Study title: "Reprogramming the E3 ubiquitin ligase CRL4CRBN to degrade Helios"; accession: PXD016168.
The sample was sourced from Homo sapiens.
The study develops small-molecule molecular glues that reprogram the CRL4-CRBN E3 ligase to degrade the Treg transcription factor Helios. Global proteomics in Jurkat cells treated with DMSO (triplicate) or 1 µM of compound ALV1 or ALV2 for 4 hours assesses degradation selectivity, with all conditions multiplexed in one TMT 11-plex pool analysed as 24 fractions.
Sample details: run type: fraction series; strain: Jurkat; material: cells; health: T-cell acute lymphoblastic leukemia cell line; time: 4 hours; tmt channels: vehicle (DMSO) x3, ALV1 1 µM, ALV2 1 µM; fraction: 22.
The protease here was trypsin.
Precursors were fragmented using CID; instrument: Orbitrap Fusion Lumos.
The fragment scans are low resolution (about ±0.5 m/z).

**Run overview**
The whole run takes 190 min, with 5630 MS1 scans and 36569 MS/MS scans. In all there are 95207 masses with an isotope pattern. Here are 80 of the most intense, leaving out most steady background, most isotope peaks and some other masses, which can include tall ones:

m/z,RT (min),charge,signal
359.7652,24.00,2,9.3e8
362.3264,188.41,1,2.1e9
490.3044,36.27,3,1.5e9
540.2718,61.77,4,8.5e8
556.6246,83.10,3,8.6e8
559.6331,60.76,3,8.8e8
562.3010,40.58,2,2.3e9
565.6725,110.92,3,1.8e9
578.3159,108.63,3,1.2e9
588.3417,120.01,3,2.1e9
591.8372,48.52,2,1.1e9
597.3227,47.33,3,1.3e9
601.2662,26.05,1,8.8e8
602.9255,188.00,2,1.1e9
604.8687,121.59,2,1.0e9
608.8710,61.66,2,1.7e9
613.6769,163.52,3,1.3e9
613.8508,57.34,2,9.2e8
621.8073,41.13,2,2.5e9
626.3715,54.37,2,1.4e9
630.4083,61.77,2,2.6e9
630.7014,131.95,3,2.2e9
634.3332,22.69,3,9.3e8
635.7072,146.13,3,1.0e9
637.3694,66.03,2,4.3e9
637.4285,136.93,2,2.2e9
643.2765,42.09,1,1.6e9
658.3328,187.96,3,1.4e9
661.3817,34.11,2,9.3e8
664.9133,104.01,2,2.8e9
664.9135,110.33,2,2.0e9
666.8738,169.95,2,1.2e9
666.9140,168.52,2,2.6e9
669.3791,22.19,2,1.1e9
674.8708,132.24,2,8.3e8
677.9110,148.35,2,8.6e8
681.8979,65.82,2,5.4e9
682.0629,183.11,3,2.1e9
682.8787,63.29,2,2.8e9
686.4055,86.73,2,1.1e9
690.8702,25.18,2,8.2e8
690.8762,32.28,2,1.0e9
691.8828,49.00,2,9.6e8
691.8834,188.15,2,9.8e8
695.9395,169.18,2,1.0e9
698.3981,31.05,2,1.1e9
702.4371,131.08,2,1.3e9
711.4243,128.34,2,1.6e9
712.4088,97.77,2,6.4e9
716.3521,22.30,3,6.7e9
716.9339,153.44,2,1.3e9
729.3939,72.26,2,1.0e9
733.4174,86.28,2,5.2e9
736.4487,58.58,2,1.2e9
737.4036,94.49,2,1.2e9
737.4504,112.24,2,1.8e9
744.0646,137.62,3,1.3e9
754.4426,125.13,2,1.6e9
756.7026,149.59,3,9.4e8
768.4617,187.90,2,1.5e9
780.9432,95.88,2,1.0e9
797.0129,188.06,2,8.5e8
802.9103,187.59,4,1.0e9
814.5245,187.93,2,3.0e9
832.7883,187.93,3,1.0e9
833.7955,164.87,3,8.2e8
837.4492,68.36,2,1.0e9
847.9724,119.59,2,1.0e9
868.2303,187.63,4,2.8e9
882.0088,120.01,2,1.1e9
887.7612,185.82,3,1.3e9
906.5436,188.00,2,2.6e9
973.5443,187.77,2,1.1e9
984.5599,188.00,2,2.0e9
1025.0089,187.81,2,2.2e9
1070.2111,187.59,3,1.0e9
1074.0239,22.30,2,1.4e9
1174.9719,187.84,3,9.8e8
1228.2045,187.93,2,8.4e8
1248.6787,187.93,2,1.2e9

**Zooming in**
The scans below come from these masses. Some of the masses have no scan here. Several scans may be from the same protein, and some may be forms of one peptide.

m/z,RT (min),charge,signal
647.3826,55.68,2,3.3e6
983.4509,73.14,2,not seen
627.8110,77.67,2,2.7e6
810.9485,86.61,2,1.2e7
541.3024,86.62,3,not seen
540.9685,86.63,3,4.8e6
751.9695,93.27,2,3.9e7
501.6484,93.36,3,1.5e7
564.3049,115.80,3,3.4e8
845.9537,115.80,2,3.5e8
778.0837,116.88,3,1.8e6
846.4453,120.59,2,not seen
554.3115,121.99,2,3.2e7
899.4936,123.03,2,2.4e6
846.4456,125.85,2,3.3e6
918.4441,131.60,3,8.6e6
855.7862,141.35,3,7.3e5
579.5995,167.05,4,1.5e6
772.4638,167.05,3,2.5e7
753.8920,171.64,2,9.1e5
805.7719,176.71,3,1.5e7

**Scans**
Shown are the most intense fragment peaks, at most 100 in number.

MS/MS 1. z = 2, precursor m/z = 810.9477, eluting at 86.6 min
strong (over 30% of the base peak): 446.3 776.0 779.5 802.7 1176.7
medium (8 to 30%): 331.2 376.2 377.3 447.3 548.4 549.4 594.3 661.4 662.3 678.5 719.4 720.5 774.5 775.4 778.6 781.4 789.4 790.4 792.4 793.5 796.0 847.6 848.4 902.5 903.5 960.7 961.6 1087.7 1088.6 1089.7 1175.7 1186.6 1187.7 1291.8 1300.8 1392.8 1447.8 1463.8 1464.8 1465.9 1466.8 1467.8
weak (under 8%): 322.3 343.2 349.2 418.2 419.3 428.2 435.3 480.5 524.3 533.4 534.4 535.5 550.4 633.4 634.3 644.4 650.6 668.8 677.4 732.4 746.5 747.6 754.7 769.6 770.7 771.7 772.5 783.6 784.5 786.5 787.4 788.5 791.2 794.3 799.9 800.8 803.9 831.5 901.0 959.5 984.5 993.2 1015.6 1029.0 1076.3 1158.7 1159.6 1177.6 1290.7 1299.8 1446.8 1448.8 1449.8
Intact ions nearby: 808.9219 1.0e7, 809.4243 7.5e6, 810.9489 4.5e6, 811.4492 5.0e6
Peptide call: [+229.1629]-TDSQLQGQVLFR [99%]
Source protein: Midasin (MDN1, Q9NU22)
What each peak is: b2 = 446.3, y10 = 1175.7, b4 = 661.4, y9 = 1088.6, b2+i = 447.3, b5 = 774.5, b6 = 902.5, y6 = 719.4, y8 = 960.7, b8 = 1087.7, y9+i = 1089.7, b1 = 331.2, b9 = 1186.6, y7 = 847.6, b3 = 533.4, y4 = 534.4, b11 = 1446.8, b10 = 1299.8, y2 = 322.3, y3 = 435.3, y11 = 1290.7, b7 = 959.5, a5 = 746.5, a4 = 633.4, b2-H2O = 428.2

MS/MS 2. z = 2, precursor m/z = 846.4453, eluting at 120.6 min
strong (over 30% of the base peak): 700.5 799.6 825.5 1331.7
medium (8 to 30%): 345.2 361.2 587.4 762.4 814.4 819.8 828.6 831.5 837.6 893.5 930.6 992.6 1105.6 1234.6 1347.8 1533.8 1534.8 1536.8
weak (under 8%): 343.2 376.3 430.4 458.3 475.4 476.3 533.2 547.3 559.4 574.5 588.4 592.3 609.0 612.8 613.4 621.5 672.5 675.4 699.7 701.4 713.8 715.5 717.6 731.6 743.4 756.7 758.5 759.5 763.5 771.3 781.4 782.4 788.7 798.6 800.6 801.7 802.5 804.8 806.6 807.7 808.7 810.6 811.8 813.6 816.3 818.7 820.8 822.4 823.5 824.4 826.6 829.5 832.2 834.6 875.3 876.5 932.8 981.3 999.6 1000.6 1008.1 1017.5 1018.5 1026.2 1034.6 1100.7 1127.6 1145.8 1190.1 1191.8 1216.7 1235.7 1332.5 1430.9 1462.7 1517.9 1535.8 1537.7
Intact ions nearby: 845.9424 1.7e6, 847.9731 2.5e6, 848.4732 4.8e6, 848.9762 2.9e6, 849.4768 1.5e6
Peptide call: [+229.1629]-DIELVMSQAN[+0.9840]VSR [99%]
Source protein: Nascent polypeptide-associated complex subunit alpha (NACA, Q13765)
What each peak is: b5 = 799.6, b10 = 1331.7, b4 = 700.5, y8 = 893.5, y10 = 1105.6, b3 = 587.4, y11 = 1234.6, y9 = 992.6, y3 = 361.2, b6 = 930.6, y12 = 1347.8, b1 = 345.2, prec-H2O^2 = 837.6, y7 = 762.4, a4 = 672.5, b8 = 1145.8, a2 = 430.4, b11 = 1430.9, b3+i = 588.4, b7-H2O = 999.6, a3 = 559.4, y6 = 675.4, y4 = 476.3, b12 = 1517.9, b8-H2O = 1127.6, b5+i = 800.6, y8-NH3 = 876.5, y5 = 547.3, y11+i = 1235.7, y3-H2O = 343.2, b10+i = 1332.5, y7+i = 763.5, b4+i = 701.4

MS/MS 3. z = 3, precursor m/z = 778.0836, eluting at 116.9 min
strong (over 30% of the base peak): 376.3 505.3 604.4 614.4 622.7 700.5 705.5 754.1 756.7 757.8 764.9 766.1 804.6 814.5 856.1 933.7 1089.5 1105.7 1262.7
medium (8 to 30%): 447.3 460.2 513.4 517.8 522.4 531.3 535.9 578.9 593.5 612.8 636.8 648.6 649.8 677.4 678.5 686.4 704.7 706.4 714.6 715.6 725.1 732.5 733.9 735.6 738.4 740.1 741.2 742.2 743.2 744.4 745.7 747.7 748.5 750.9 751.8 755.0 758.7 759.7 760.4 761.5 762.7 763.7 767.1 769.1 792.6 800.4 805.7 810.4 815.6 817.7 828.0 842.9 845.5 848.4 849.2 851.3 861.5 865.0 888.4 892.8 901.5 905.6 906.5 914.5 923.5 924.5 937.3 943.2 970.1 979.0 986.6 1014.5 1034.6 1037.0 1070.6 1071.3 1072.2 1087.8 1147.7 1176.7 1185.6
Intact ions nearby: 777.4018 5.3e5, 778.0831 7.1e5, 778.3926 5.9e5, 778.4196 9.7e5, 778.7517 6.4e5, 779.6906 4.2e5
Peptide call: [+229.1629]-MVAFNNQIDHEVTVEK[+229.1629] [99%]
Source protein: Midasin (MDN1, Q9NU22)
What each peak is: y4 = 705.5, b11^2 = 764.9, b12^2 = 814.5, y5 = 804.6, y6 = 933.7, y2 = 505.3, b13-H2O^2 = 856.1, b10^2 = 700.5, b9 = 1262.7, y1 = 376.3, y3 = 604.4, b15^2 = 979.0, b13^2 = 865.0, b4 = 678.5, y5+i = 805.7, b7 = 1034.6, y8 = 1185.6, b8 = 1147.7, b3 = 531.3, y15^2 = 986.6, b3-H2O = 513.4, b14^2 = 914.5, y9^2 = 649.8, y14^2 = 937.3, y13^2 = 901.5, b5 = 792.6, y12^2 = 828.0, y4+i = 706.4, y7 = 1070.6, y8^2 = 593.5

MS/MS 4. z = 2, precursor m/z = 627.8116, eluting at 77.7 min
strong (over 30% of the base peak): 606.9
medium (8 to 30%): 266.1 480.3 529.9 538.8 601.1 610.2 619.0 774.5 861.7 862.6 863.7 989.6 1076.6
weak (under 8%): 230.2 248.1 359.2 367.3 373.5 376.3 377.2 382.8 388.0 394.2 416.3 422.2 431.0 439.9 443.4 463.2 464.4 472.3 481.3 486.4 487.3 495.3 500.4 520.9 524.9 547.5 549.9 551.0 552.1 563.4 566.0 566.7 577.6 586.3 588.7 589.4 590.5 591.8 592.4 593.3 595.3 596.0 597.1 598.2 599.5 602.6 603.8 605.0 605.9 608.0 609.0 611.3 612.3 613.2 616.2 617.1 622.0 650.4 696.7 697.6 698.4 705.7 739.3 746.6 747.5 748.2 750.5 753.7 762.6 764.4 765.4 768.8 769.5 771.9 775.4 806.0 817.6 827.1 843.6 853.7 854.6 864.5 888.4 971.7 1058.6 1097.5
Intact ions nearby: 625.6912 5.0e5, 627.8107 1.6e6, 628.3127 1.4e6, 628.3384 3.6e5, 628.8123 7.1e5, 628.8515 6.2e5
Peptide call: [+229.1629]-HLFFSQSC[+57.0215] [98%]
Source protein: Midasin (MDN1, Q9NU22)
What each peak is: b6 = 989.6, prec-H2O^2 = 619.0, b7^2 = 538.8, b4 = 774.5, b5 = 861.7, b7-H2O^2 = 529.9, y2 = 266.1, y5-H2O = 610.2, b7 = 1076.6, b2 = 480.3, y3-H2O = 376.3, a3 = 599.5, b1 = 367.3, b6-H2O = 971.7

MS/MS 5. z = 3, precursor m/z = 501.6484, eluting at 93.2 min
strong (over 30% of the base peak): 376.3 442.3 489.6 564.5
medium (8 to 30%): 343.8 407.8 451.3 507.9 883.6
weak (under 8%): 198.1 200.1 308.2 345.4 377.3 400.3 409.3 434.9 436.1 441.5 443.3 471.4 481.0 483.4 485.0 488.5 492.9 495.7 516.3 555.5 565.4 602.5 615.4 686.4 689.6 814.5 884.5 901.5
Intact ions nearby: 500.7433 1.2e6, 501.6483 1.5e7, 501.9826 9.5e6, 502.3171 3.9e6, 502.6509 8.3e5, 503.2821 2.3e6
Peptide call: [+229.1629]-SAQVAQSLLK[+229.1629] [99%]
Source protein: Midasin (MDN1, Q9NU22)
What each peak is: y2 = 489.6, b7-H2O^2 = 442.3, b9^2 = 564.5, y1 = 376.3, b7^2 = 451.3, b8^2 = 507.9, b7-H2O = 883.6, b5^2 = 343.8, b6^2 = 407.8, b4 = 615.4, b5 = 686.4, y3 = 602.5, y4 = 689.6, prec-H2O^3 = 495.7, b9-H2O^2 = 555.5, b4^2 = 308.2, y5^2 = 409.3, b3 = 516.3, b6 = 814.5, y1+i = 377.3, b7 = 901.5

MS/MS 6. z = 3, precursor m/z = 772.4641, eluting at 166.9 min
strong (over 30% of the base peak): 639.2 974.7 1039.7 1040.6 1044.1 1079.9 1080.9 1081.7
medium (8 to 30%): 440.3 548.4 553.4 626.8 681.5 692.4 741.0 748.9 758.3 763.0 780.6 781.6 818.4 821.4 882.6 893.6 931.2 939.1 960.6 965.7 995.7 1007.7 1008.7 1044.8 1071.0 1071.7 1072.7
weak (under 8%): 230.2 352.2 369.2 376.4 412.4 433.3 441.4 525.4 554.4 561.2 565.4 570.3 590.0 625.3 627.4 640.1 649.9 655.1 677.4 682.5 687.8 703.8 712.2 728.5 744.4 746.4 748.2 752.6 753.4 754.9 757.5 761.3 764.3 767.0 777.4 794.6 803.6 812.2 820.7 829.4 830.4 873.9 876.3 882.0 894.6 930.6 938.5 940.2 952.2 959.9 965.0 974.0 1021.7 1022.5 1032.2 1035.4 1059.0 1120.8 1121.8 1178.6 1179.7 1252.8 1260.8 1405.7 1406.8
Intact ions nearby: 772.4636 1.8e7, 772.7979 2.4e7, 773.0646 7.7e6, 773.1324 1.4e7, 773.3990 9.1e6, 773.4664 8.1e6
Peptide call: [+229.1629]-PILQVINIRPITTGNSPPR [99%]
Source protein: Replication protein A 70 kDa DNA-binding subunit (RPA1, P27694)
What each peak is: y10 = 1039.7, y10+i = 1040.6, b9^2 = 639.2, b4 = 681.5, b2 = 440.3, b3 = 553.4, b5 = 780.6, b6 = 893.6, b18^2 = 1071.0, y15^2 = 818.4, b7 = 1007.7, b4+i = 682.5, y3 = 369.2, y12^2 = 655.1, y5 = 570.3, y8 = 829.4, y3-NH3 = 352.2, a2 = 412.4, b8 = 1120.8, y7 = 728.5, b12^2 = 794.6, b3+i = 554.4, y8+i = 830.4, y6 = 627.4, b2+i = 441.4

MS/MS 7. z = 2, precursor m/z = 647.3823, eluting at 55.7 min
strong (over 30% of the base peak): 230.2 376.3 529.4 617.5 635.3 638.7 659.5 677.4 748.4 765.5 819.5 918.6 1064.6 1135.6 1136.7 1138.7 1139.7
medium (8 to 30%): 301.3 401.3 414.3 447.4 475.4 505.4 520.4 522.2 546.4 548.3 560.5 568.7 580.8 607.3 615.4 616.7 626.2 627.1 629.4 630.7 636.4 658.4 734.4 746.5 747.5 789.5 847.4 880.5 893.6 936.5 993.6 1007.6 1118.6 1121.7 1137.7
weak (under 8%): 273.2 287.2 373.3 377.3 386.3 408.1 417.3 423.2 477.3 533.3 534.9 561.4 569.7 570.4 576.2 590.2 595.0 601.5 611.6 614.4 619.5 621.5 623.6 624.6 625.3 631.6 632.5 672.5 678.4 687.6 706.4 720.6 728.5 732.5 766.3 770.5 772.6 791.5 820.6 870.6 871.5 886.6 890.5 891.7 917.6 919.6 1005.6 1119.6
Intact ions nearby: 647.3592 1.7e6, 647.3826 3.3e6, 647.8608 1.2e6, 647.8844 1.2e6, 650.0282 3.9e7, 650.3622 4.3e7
Peptide call: [+229.1629]-GNFEAAVK[+229.1629] [99%]
Source protein: Cyclin-F (CCNF, P41002)
What each peak is: prec-H2O^2 = 638.7, y1 = 376.3, y3-NH3 = 529.4, b7 = 918.6, y4 = 617.5, b4 = 677.4, b6 = 819.5, b5 = 748.4, y3 = 546.4, y2 = 475.4, y6^2 = 447.4, b3 = 548.3, y5 = 746.5, y6 = 893.6, a3 = 520.4, b2 = 401.3, y7 = 1007.6, b1 = 287.2, y1+i = 377.3, a6 = 791.5, a7 = 890.5, b7+i = 919.6, b6+i = 820.6, y5-H2O = 728.5, a2 = 373.3, b4+i = 678.4

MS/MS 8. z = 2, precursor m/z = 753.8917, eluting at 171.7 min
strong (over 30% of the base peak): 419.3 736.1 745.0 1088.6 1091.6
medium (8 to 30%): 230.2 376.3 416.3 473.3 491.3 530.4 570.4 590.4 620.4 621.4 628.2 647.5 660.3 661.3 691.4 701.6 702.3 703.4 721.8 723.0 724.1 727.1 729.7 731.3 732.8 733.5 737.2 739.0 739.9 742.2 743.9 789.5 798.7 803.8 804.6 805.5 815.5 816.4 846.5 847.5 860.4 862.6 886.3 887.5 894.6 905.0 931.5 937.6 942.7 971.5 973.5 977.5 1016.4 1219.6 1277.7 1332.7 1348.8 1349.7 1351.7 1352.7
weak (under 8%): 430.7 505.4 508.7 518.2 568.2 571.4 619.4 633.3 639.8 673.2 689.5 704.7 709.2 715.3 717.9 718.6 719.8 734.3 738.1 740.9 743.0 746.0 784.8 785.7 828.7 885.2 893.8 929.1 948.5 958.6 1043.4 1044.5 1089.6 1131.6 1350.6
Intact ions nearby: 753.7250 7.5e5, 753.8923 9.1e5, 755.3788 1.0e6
Peptide call: [+229.1629]-WNMQALDMIR [99%]
Source protein: Midasin (MDN1, Q9NU22)
What each peak is: b7 = 1088.6, y3 = 419.3, prec-H2O^2 = 745.0, y9 = 1091.6, b3 = 661.3, b5 = 860.4, y7 = 846.5, b8 = 1219.6, b4 = 789.5, b9 = 1332.7, b6 = 973.5, y8 = 977.5, b2 = 530.4, b1 = 416.3, y5 = 647.5, a3 = 633.3, b7+i = 1089.6

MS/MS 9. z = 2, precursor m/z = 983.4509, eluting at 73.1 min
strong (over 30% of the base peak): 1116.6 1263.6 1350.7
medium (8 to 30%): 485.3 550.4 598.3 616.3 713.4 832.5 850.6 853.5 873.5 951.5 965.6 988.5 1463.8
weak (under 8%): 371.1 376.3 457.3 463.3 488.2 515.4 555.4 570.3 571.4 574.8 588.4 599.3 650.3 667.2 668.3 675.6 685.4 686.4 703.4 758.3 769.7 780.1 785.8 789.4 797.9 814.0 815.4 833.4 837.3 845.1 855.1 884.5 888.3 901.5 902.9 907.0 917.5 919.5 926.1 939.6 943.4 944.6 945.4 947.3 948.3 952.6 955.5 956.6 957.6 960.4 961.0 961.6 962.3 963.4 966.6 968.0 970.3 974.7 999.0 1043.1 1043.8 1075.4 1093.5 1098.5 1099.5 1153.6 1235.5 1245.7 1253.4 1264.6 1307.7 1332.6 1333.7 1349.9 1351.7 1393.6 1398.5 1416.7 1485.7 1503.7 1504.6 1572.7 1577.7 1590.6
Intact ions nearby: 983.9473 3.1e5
Peptide call: EMQNLSFQDC[+57.0215]YSSK[+229.1629] [99%]
Source protein: Enoyl-CoA hydratase, mitochondrial (ECHS1, P30084)
What each peak is: y9 = 1350.7, y8 = 1263.6, y7 = 1116.6, b5-H2O = 598.3, y3 = 550.4, y5 = 873.5, y12^2 = 853.5, b5 = 616.3, y10 = 1463.8, y4 = 713.4, b4-H2O = 485.3, b7-H2O = 832.5, b7 = 850.6, y6 = 988.5, y2 = 463.3, y1 = 376.3, b6 = 703.4, y11 = 1577.7, b6-H2O = 685.4, y8+i = 1264.6, b11 = 1416.7, a5 = 588.4, y9-NH3 = 1333.7, y9-H2O = 1332.6, y7-H2O = 1098.5, b13 = 1590.6, b10-H2O = 1235.5, b12 = 1503.7, b9 = 1093.5, b3-H2O = 371.1, y9+i = 1351.7, b12+i = 1504.6, b12-H2O = 1485.7, b9-H2O = 1075.4, b13-H2O = 1572.7

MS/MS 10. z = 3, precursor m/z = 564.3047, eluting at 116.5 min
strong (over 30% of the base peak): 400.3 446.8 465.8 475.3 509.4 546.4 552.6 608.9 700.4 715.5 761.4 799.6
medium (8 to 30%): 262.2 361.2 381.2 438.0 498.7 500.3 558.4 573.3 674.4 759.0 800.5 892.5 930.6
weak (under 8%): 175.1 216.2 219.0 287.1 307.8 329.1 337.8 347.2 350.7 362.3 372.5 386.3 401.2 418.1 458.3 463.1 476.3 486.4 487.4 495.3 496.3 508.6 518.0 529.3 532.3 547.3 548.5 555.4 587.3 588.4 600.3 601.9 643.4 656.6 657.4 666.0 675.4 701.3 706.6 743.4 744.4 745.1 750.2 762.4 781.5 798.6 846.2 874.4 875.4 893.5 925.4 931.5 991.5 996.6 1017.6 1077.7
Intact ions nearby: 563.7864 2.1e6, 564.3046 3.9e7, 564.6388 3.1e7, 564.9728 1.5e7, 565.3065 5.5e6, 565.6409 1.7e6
Relative to scan 2, the neutral mass is about 0.98 Da lighter. The peaks in common include that scan's b3, b4, b5, b6 and y3.
Peptide call: [+229.1629]-DIELVMSQANVSR [99%]
Source protein: Nascent polypeptide-associated complex subunit alpha (NACA, Q13765)
What each peak is: b11^2 = 715.5, b5 = 799.6, b9^2 = 608.9, y5 = 546.4, y4 = 475.3, b5^2 = 400.3, b6^2 = 465.8, b4 = 700.4, b7^2 = 509.4, y7 = 761.4, y10^2 = 552.6, y8^2 = 446.8, y2 = 262.2, b6 = 930.6, y8-H2O^2 = 438.0, y6 = 674.4, y8 = 892.5, y7^2 = 381.2, b12^2 = 759.0, prec-H2O^3 = 558.4, b7-H2O^2 = 500.3, y3 = 361.2, b5+i = 800.5, b8^2 = 573.3, y9^2 = 496.3, b3 = 587.3, y8-H2O = 874.4, b4+i = 701.3, y7-NH3 = 744.4, y5+i = 547.3, y7+i = 762.4, y5-NH3 = 529.3, b6+i = 931.5, y6^2 = 337.8, y4+i = 476.3, y1 = 175.1, y8+i = 893.5, b7 = 1017.6, y7-H2O = 743.4, y6+i = 675.4, y3+i = 362.3, b3+i = 588.4, y9 = 991.5

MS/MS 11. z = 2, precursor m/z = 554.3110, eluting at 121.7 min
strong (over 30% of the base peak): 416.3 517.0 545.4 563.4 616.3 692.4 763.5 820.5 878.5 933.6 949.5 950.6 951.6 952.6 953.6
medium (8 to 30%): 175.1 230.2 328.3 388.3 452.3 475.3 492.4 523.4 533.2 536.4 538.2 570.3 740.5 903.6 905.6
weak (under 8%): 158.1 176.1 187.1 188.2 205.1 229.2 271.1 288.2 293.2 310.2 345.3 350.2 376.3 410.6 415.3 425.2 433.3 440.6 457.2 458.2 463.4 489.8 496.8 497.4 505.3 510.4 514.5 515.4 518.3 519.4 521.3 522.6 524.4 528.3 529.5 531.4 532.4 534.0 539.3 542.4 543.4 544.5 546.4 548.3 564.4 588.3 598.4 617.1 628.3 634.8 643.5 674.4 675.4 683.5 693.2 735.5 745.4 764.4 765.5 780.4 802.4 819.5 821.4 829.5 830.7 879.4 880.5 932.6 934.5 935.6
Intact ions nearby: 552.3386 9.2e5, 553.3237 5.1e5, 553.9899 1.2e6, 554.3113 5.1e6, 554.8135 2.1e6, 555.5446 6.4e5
Peptide call: [+229.1629]-WEAFGLR [99%]
Source protein: Midasin (MDN1, Q9NU22)
What each peak is: b5 = 820.5, b6 = 933.6, y5 = 563.4, b4 = 763.5, y6 = 692.4, b3 = 616.3, b1 = 416.3, y1 = 175.1, a6 = 905.6, y3-NH3 = 328.3, a1 = 388.3, y4 = 492.4, y4-NH3 = 475.3, a4 = 735.5, y3 = 345.3, b6+i = 934.5, b5+i = 821.4, b4+i = 764.4, y6-H2O = 674.4, y6+i = 693.2, b3-H2O = 598.4, b4-H2O = 745.4, y2 = 288.2, y5+i = 564.4

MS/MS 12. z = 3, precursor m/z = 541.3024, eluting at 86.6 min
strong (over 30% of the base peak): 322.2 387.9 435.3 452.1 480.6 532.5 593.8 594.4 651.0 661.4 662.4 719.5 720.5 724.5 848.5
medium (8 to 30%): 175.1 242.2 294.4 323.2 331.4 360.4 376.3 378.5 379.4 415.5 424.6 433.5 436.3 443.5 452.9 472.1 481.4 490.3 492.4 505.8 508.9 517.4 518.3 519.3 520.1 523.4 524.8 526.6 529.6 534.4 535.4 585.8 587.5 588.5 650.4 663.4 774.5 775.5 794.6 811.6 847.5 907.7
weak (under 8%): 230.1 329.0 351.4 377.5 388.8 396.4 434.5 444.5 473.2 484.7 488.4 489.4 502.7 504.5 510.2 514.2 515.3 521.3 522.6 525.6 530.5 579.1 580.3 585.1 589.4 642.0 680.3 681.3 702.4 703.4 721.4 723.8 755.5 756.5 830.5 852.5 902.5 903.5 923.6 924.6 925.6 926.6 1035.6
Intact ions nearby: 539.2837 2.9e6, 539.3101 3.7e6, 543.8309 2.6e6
Peptide call: [+229.1629]-TDSQLQGQVLFR isolated at M+1 [99%]
Source protein: Midasin (MDN1, Q9NU22)
What each peak is: b5^2 = 387.9, b4 = 661.4, b6^2 = 452.1, y6 = 719.5, y2 = 322.2, y3 = 435.3, b9^2 = 593.8, b7^2 or y8^2 = 480.6, y7^2 = 424.6, y7 = 847.5, b10^2 = 650.4, y4 = 534.4, b5 = 774.5, b1 or b4^2 = 331.4, y6^2 = 360.4, y1 = 175.1, y6-NH3 = 702.4, b6 = 902.5, y7-NH3 = 830.5, b3-H2O = 515.3, b5-H2O = 756.5

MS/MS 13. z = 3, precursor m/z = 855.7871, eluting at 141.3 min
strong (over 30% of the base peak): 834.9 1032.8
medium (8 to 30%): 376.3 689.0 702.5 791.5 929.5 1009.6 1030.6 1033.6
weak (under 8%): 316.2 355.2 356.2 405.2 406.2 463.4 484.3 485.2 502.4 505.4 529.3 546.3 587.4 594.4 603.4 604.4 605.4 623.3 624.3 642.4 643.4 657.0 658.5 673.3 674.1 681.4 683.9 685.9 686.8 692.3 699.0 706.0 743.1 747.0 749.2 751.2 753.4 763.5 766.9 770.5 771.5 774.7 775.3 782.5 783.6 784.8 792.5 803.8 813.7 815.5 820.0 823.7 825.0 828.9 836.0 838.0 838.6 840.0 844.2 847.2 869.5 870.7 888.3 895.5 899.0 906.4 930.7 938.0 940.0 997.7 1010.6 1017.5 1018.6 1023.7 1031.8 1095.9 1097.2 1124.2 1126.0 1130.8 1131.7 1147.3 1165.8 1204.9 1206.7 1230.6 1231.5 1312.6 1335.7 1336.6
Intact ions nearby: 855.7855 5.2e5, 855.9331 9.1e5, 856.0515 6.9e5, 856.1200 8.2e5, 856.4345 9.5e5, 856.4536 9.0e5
Peptide call: [+229.1629]-GEIYVPELGM[+15.9949]SFQVQHEK[+229.1629] [99%]
Source protein: Midasin (MDN1, Q9NU22)
What each peak is: b5 = 791.5, b11-H2O^2 = 702.5, y1 = 376.3, y3 = 642.4, b5+i = 792.5, b7 = 1017.5, y4 = 770.5, y2 = 505.4, y6 = 997.7, b9^2 = 594.4, y4-NH3 = 753.4, y5 = 869.5, y3+i = 643.4, b8 = 1130.8, b8+i = 1131.7, b7+i = 1018.6

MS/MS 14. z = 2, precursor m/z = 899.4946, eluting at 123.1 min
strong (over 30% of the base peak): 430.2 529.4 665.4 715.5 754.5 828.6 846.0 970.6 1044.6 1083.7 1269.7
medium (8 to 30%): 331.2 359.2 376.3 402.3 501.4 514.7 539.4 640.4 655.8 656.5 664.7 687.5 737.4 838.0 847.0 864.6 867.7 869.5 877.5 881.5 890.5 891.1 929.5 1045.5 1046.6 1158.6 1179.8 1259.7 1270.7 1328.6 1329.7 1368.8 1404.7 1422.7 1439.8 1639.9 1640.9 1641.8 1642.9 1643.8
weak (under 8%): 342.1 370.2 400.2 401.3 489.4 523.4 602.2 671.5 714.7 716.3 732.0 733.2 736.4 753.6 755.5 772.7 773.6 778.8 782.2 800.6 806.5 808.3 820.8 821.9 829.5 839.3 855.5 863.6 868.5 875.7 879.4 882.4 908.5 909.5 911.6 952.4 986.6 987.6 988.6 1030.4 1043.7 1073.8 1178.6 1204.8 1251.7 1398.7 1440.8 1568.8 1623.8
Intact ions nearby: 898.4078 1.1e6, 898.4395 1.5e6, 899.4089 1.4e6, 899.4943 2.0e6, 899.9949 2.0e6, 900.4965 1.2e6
Peptide call: [+229.1629]-EAVWLTDNTYK[+229.1629] [99%]
Source protein: Cyclin-F (CCNF, P41002)
What each peak is: y8 = 1269.7, y4 = 754.5, b7 = 1044.6, b3 = 529.4, y7 = 1083.7, y6 = 970.6, b5 = 828.6, b4 = 715.5, b2 = 430.2, y10 = 1439.8, prec-H2O^2 = 890.5, y1 = 376.3, y5 = 869.5, b1 = 359.2, y9 = 1368.8, y2 = 539.4, b7+i = 1045.5, a3 = 501.4, b10 = 1422.7, y3 = 640.4, a1 = 331.2, y8+i = 1270.7, b6 = 929.5, a4 = 687.5, y4-NH3 = 737.4, b9 = 1259.7, b8 = 1158.6, a2 = 402.3, b10-H2O = 1404.7, y10+i = 1440.8, y4+i = 755.5, y8-H2O = 1251.7, a5 = 800.6, b4+i = 716.3, b6-H2O = 911.6, y4-H2O = 736.4, b5+i = 829.5

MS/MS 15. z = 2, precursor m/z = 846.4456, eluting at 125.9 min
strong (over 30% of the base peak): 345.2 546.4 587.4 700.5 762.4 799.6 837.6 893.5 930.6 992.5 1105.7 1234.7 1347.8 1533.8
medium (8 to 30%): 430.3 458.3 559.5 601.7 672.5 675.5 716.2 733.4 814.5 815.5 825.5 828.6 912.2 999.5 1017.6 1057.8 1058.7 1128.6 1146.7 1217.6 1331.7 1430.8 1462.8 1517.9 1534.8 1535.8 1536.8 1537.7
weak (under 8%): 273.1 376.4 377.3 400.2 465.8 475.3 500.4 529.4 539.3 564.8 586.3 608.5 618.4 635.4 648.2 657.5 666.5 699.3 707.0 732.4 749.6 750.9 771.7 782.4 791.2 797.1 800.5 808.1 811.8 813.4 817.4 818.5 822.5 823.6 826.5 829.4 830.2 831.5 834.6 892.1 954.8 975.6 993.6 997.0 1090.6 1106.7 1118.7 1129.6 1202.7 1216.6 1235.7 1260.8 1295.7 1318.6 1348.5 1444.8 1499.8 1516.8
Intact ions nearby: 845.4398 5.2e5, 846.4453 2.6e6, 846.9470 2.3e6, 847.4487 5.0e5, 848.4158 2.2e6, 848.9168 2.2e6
The same precursor as scan 2, but 5 min later. A modification may sit on another residue here, which would move the fragments between the two sites. Shared peaks include that scan's b12, y6, y7, y8, y9, y10, y11 and y12.
Peptide call: [+229.1629]-DIELVMSQ[+0.9840]ANVSR [99%]
Source protein: Nascent polypeptide-associated complex subunit alpha (NACA, Q13765)
What each peak is: b5 = 799.6, b3 = 587.4, y8 = 893.5, y10 = 1105.7, b4 = 700.5, y11 = 1234.7, y12 = 1347.8, y9 = 992.5, prec-H2O^2 = 837.6, y5 = 546.4, b6 = 930.6, b1 = 345.2, y7 = 762.4, b8 = 1146.7, b2 = 458.3, b8-H2O = 1128.6, b9 = 1217.6, b10 = 1331.7, a3 = 559.5, b7 = 1017.6, a2 = 430.3, b11 = 1430.8, a4 = 672.5, y6 = 675.5, b12 = 1517.9, b12-H2O = 1499.8, y10+i = 1106.7, y9-NH3 = 975.6, b5+i = 800.5, y11+i = 1235.7, y5-NH3 = 529.4, y4 = 475.3, y11-H2O = 1216.6, y6-H2O = 657.5, y9+i = 993.6

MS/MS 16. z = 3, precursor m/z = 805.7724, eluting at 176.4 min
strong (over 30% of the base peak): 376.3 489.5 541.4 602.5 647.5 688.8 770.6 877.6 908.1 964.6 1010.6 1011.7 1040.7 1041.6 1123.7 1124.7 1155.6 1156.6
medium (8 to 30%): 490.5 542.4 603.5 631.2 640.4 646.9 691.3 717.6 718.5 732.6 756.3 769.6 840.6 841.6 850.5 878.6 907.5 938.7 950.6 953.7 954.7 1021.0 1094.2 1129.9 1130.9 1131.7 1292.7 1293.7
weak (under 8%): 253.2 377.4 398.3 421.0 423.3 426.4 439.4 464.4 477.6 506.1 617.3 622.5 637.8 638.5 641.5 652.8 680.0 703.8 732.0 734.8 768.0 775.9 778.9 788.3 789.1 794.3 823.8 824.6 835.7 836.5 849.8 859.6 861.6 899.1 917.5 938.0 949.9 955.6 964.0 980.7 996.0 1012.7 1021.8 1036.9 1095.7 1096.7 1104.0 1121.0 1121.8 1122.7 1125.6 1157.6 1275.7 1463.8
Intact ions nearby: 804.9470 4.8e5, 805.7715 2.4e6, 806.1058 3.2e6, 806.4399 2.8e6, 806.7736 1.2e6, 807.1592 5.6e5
Peptide call: [+229.1629]-PVDVEALGLHDYC[+57.0215]DIIK[+229.1629] [99%]
Source protein: Bromodomain-containing protein 4 (BRD4, O60885)
What each peak is: b11^2 = 688.8, b9 = 1123.7, y3 = 602.5, y2 = 489.5, y7 = 1155.6, y6 = 1040.7, y5 = 877.6, b8 = 1010.6, y1 = 376.3, b3 = 541.4, b5 = 769.6, b10^2 = 631.2, y4 = 717.6, y8^2 = 646.9, b6 = 840.6, y5+i = 878.6, b7 = 953.7, b14^2 = 907.5, b6+i = 841.6, b7+i = 954.7, y3+i = 603.5, b3+i = 542.4, y4+i = 718.5, y8 = 1292.7, y2+i = 490.5, b4 = 640.4, b15^2 = 964.0, y10^2 = 732.0, y1+i = 377.4, y5^2 = 439.4, b4+i = 641.5, y5-H2O = 859.6, y8-NH3 = 1275.7, b2 = 426.4

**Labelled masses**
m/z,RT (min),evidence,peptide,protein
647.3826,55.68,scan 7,[+229.1629]-GNFEAAVK[+229.1629],CCNF
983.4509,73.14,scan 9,EMQNLSFQDC[+57.0215]YSSK[+229.1629],ECHS1
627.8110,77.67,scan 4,[+229.1629]-HLFFSQSC[+57.0215],MDN1
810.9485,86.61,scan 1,[+229.1629]-TDSQLQGQVLFR,MDN1
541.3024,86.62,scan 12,[+229.1629]-TDSQLQGQVLFR isolated at M+1,MDN1
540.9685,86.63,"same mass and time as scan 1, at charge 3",[+229.1629]-TDSQLQGQVLFR,MDN1
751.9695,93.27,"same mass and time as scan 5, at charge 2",[+229.1629]-SAQVAQSLLK[+229.1629],MDN1
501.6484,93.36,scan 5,[+229.1629]-SAQVAQSLLK[+229.1629],MDN1
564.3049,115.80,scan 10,[+229.1629]-DIELVMSQANVSR,NACA
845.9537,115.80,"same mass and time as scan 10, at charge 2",[+229.1629]-DIELVMSQANVSR,NACA
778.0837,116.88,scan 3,[+229.1629]-MVAFNNQIDHEVTVEK[+229.1629],MDN1
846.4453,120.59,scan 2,[+229.1629]-DIELVMSQAN[+0.9840]VSR,NACA
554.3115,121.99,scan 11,[+229.1629]-WEAFGLR,MDN1
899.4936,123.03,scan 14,[+229.1629]-EAVWLTDNTYK[+229.1629],CCNF
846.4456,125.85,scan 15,[+229.1629]-DIELVMSQ[+0.9840]ANVSR,NACA
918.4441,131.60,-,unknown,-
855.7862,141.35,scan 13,[+229.1629]-GEIYVPELGM[+15.9949]SFQVQHEK[+229.1629],MDN1
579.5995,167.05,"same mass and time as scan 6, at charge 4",[+229.1629]-PILQVINIRPITTGNSPPR,RPA1
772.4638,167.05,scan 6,[+229.1629]-PILQVINIRPITTGNSPPR,RPA1
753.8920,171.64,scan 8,[+229.1629]-WNMQALDMIR,MDN1
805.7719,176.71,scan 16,[+229.1629]-PVDVEALGLHDYC[+57.0215]DIIK[+229.1629],BRD4

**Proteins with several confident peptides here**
- Scans 1, 3, 4, 5, 8, 11, 12 and 13: 7 peptides of Midasin (MDN1, Q9NU22). These scans cover residues 793-799, 1844-1861, 1920-1935, 2599-2608, 3130-3141, 3361-3370 and 4597-4604 of its 5596 residues.
- Scans 7 and 14: 2 peptides of Cyclin-F (CCNF, P41002). These scans cover residues 98-105 and 376-386 of its 786 residues.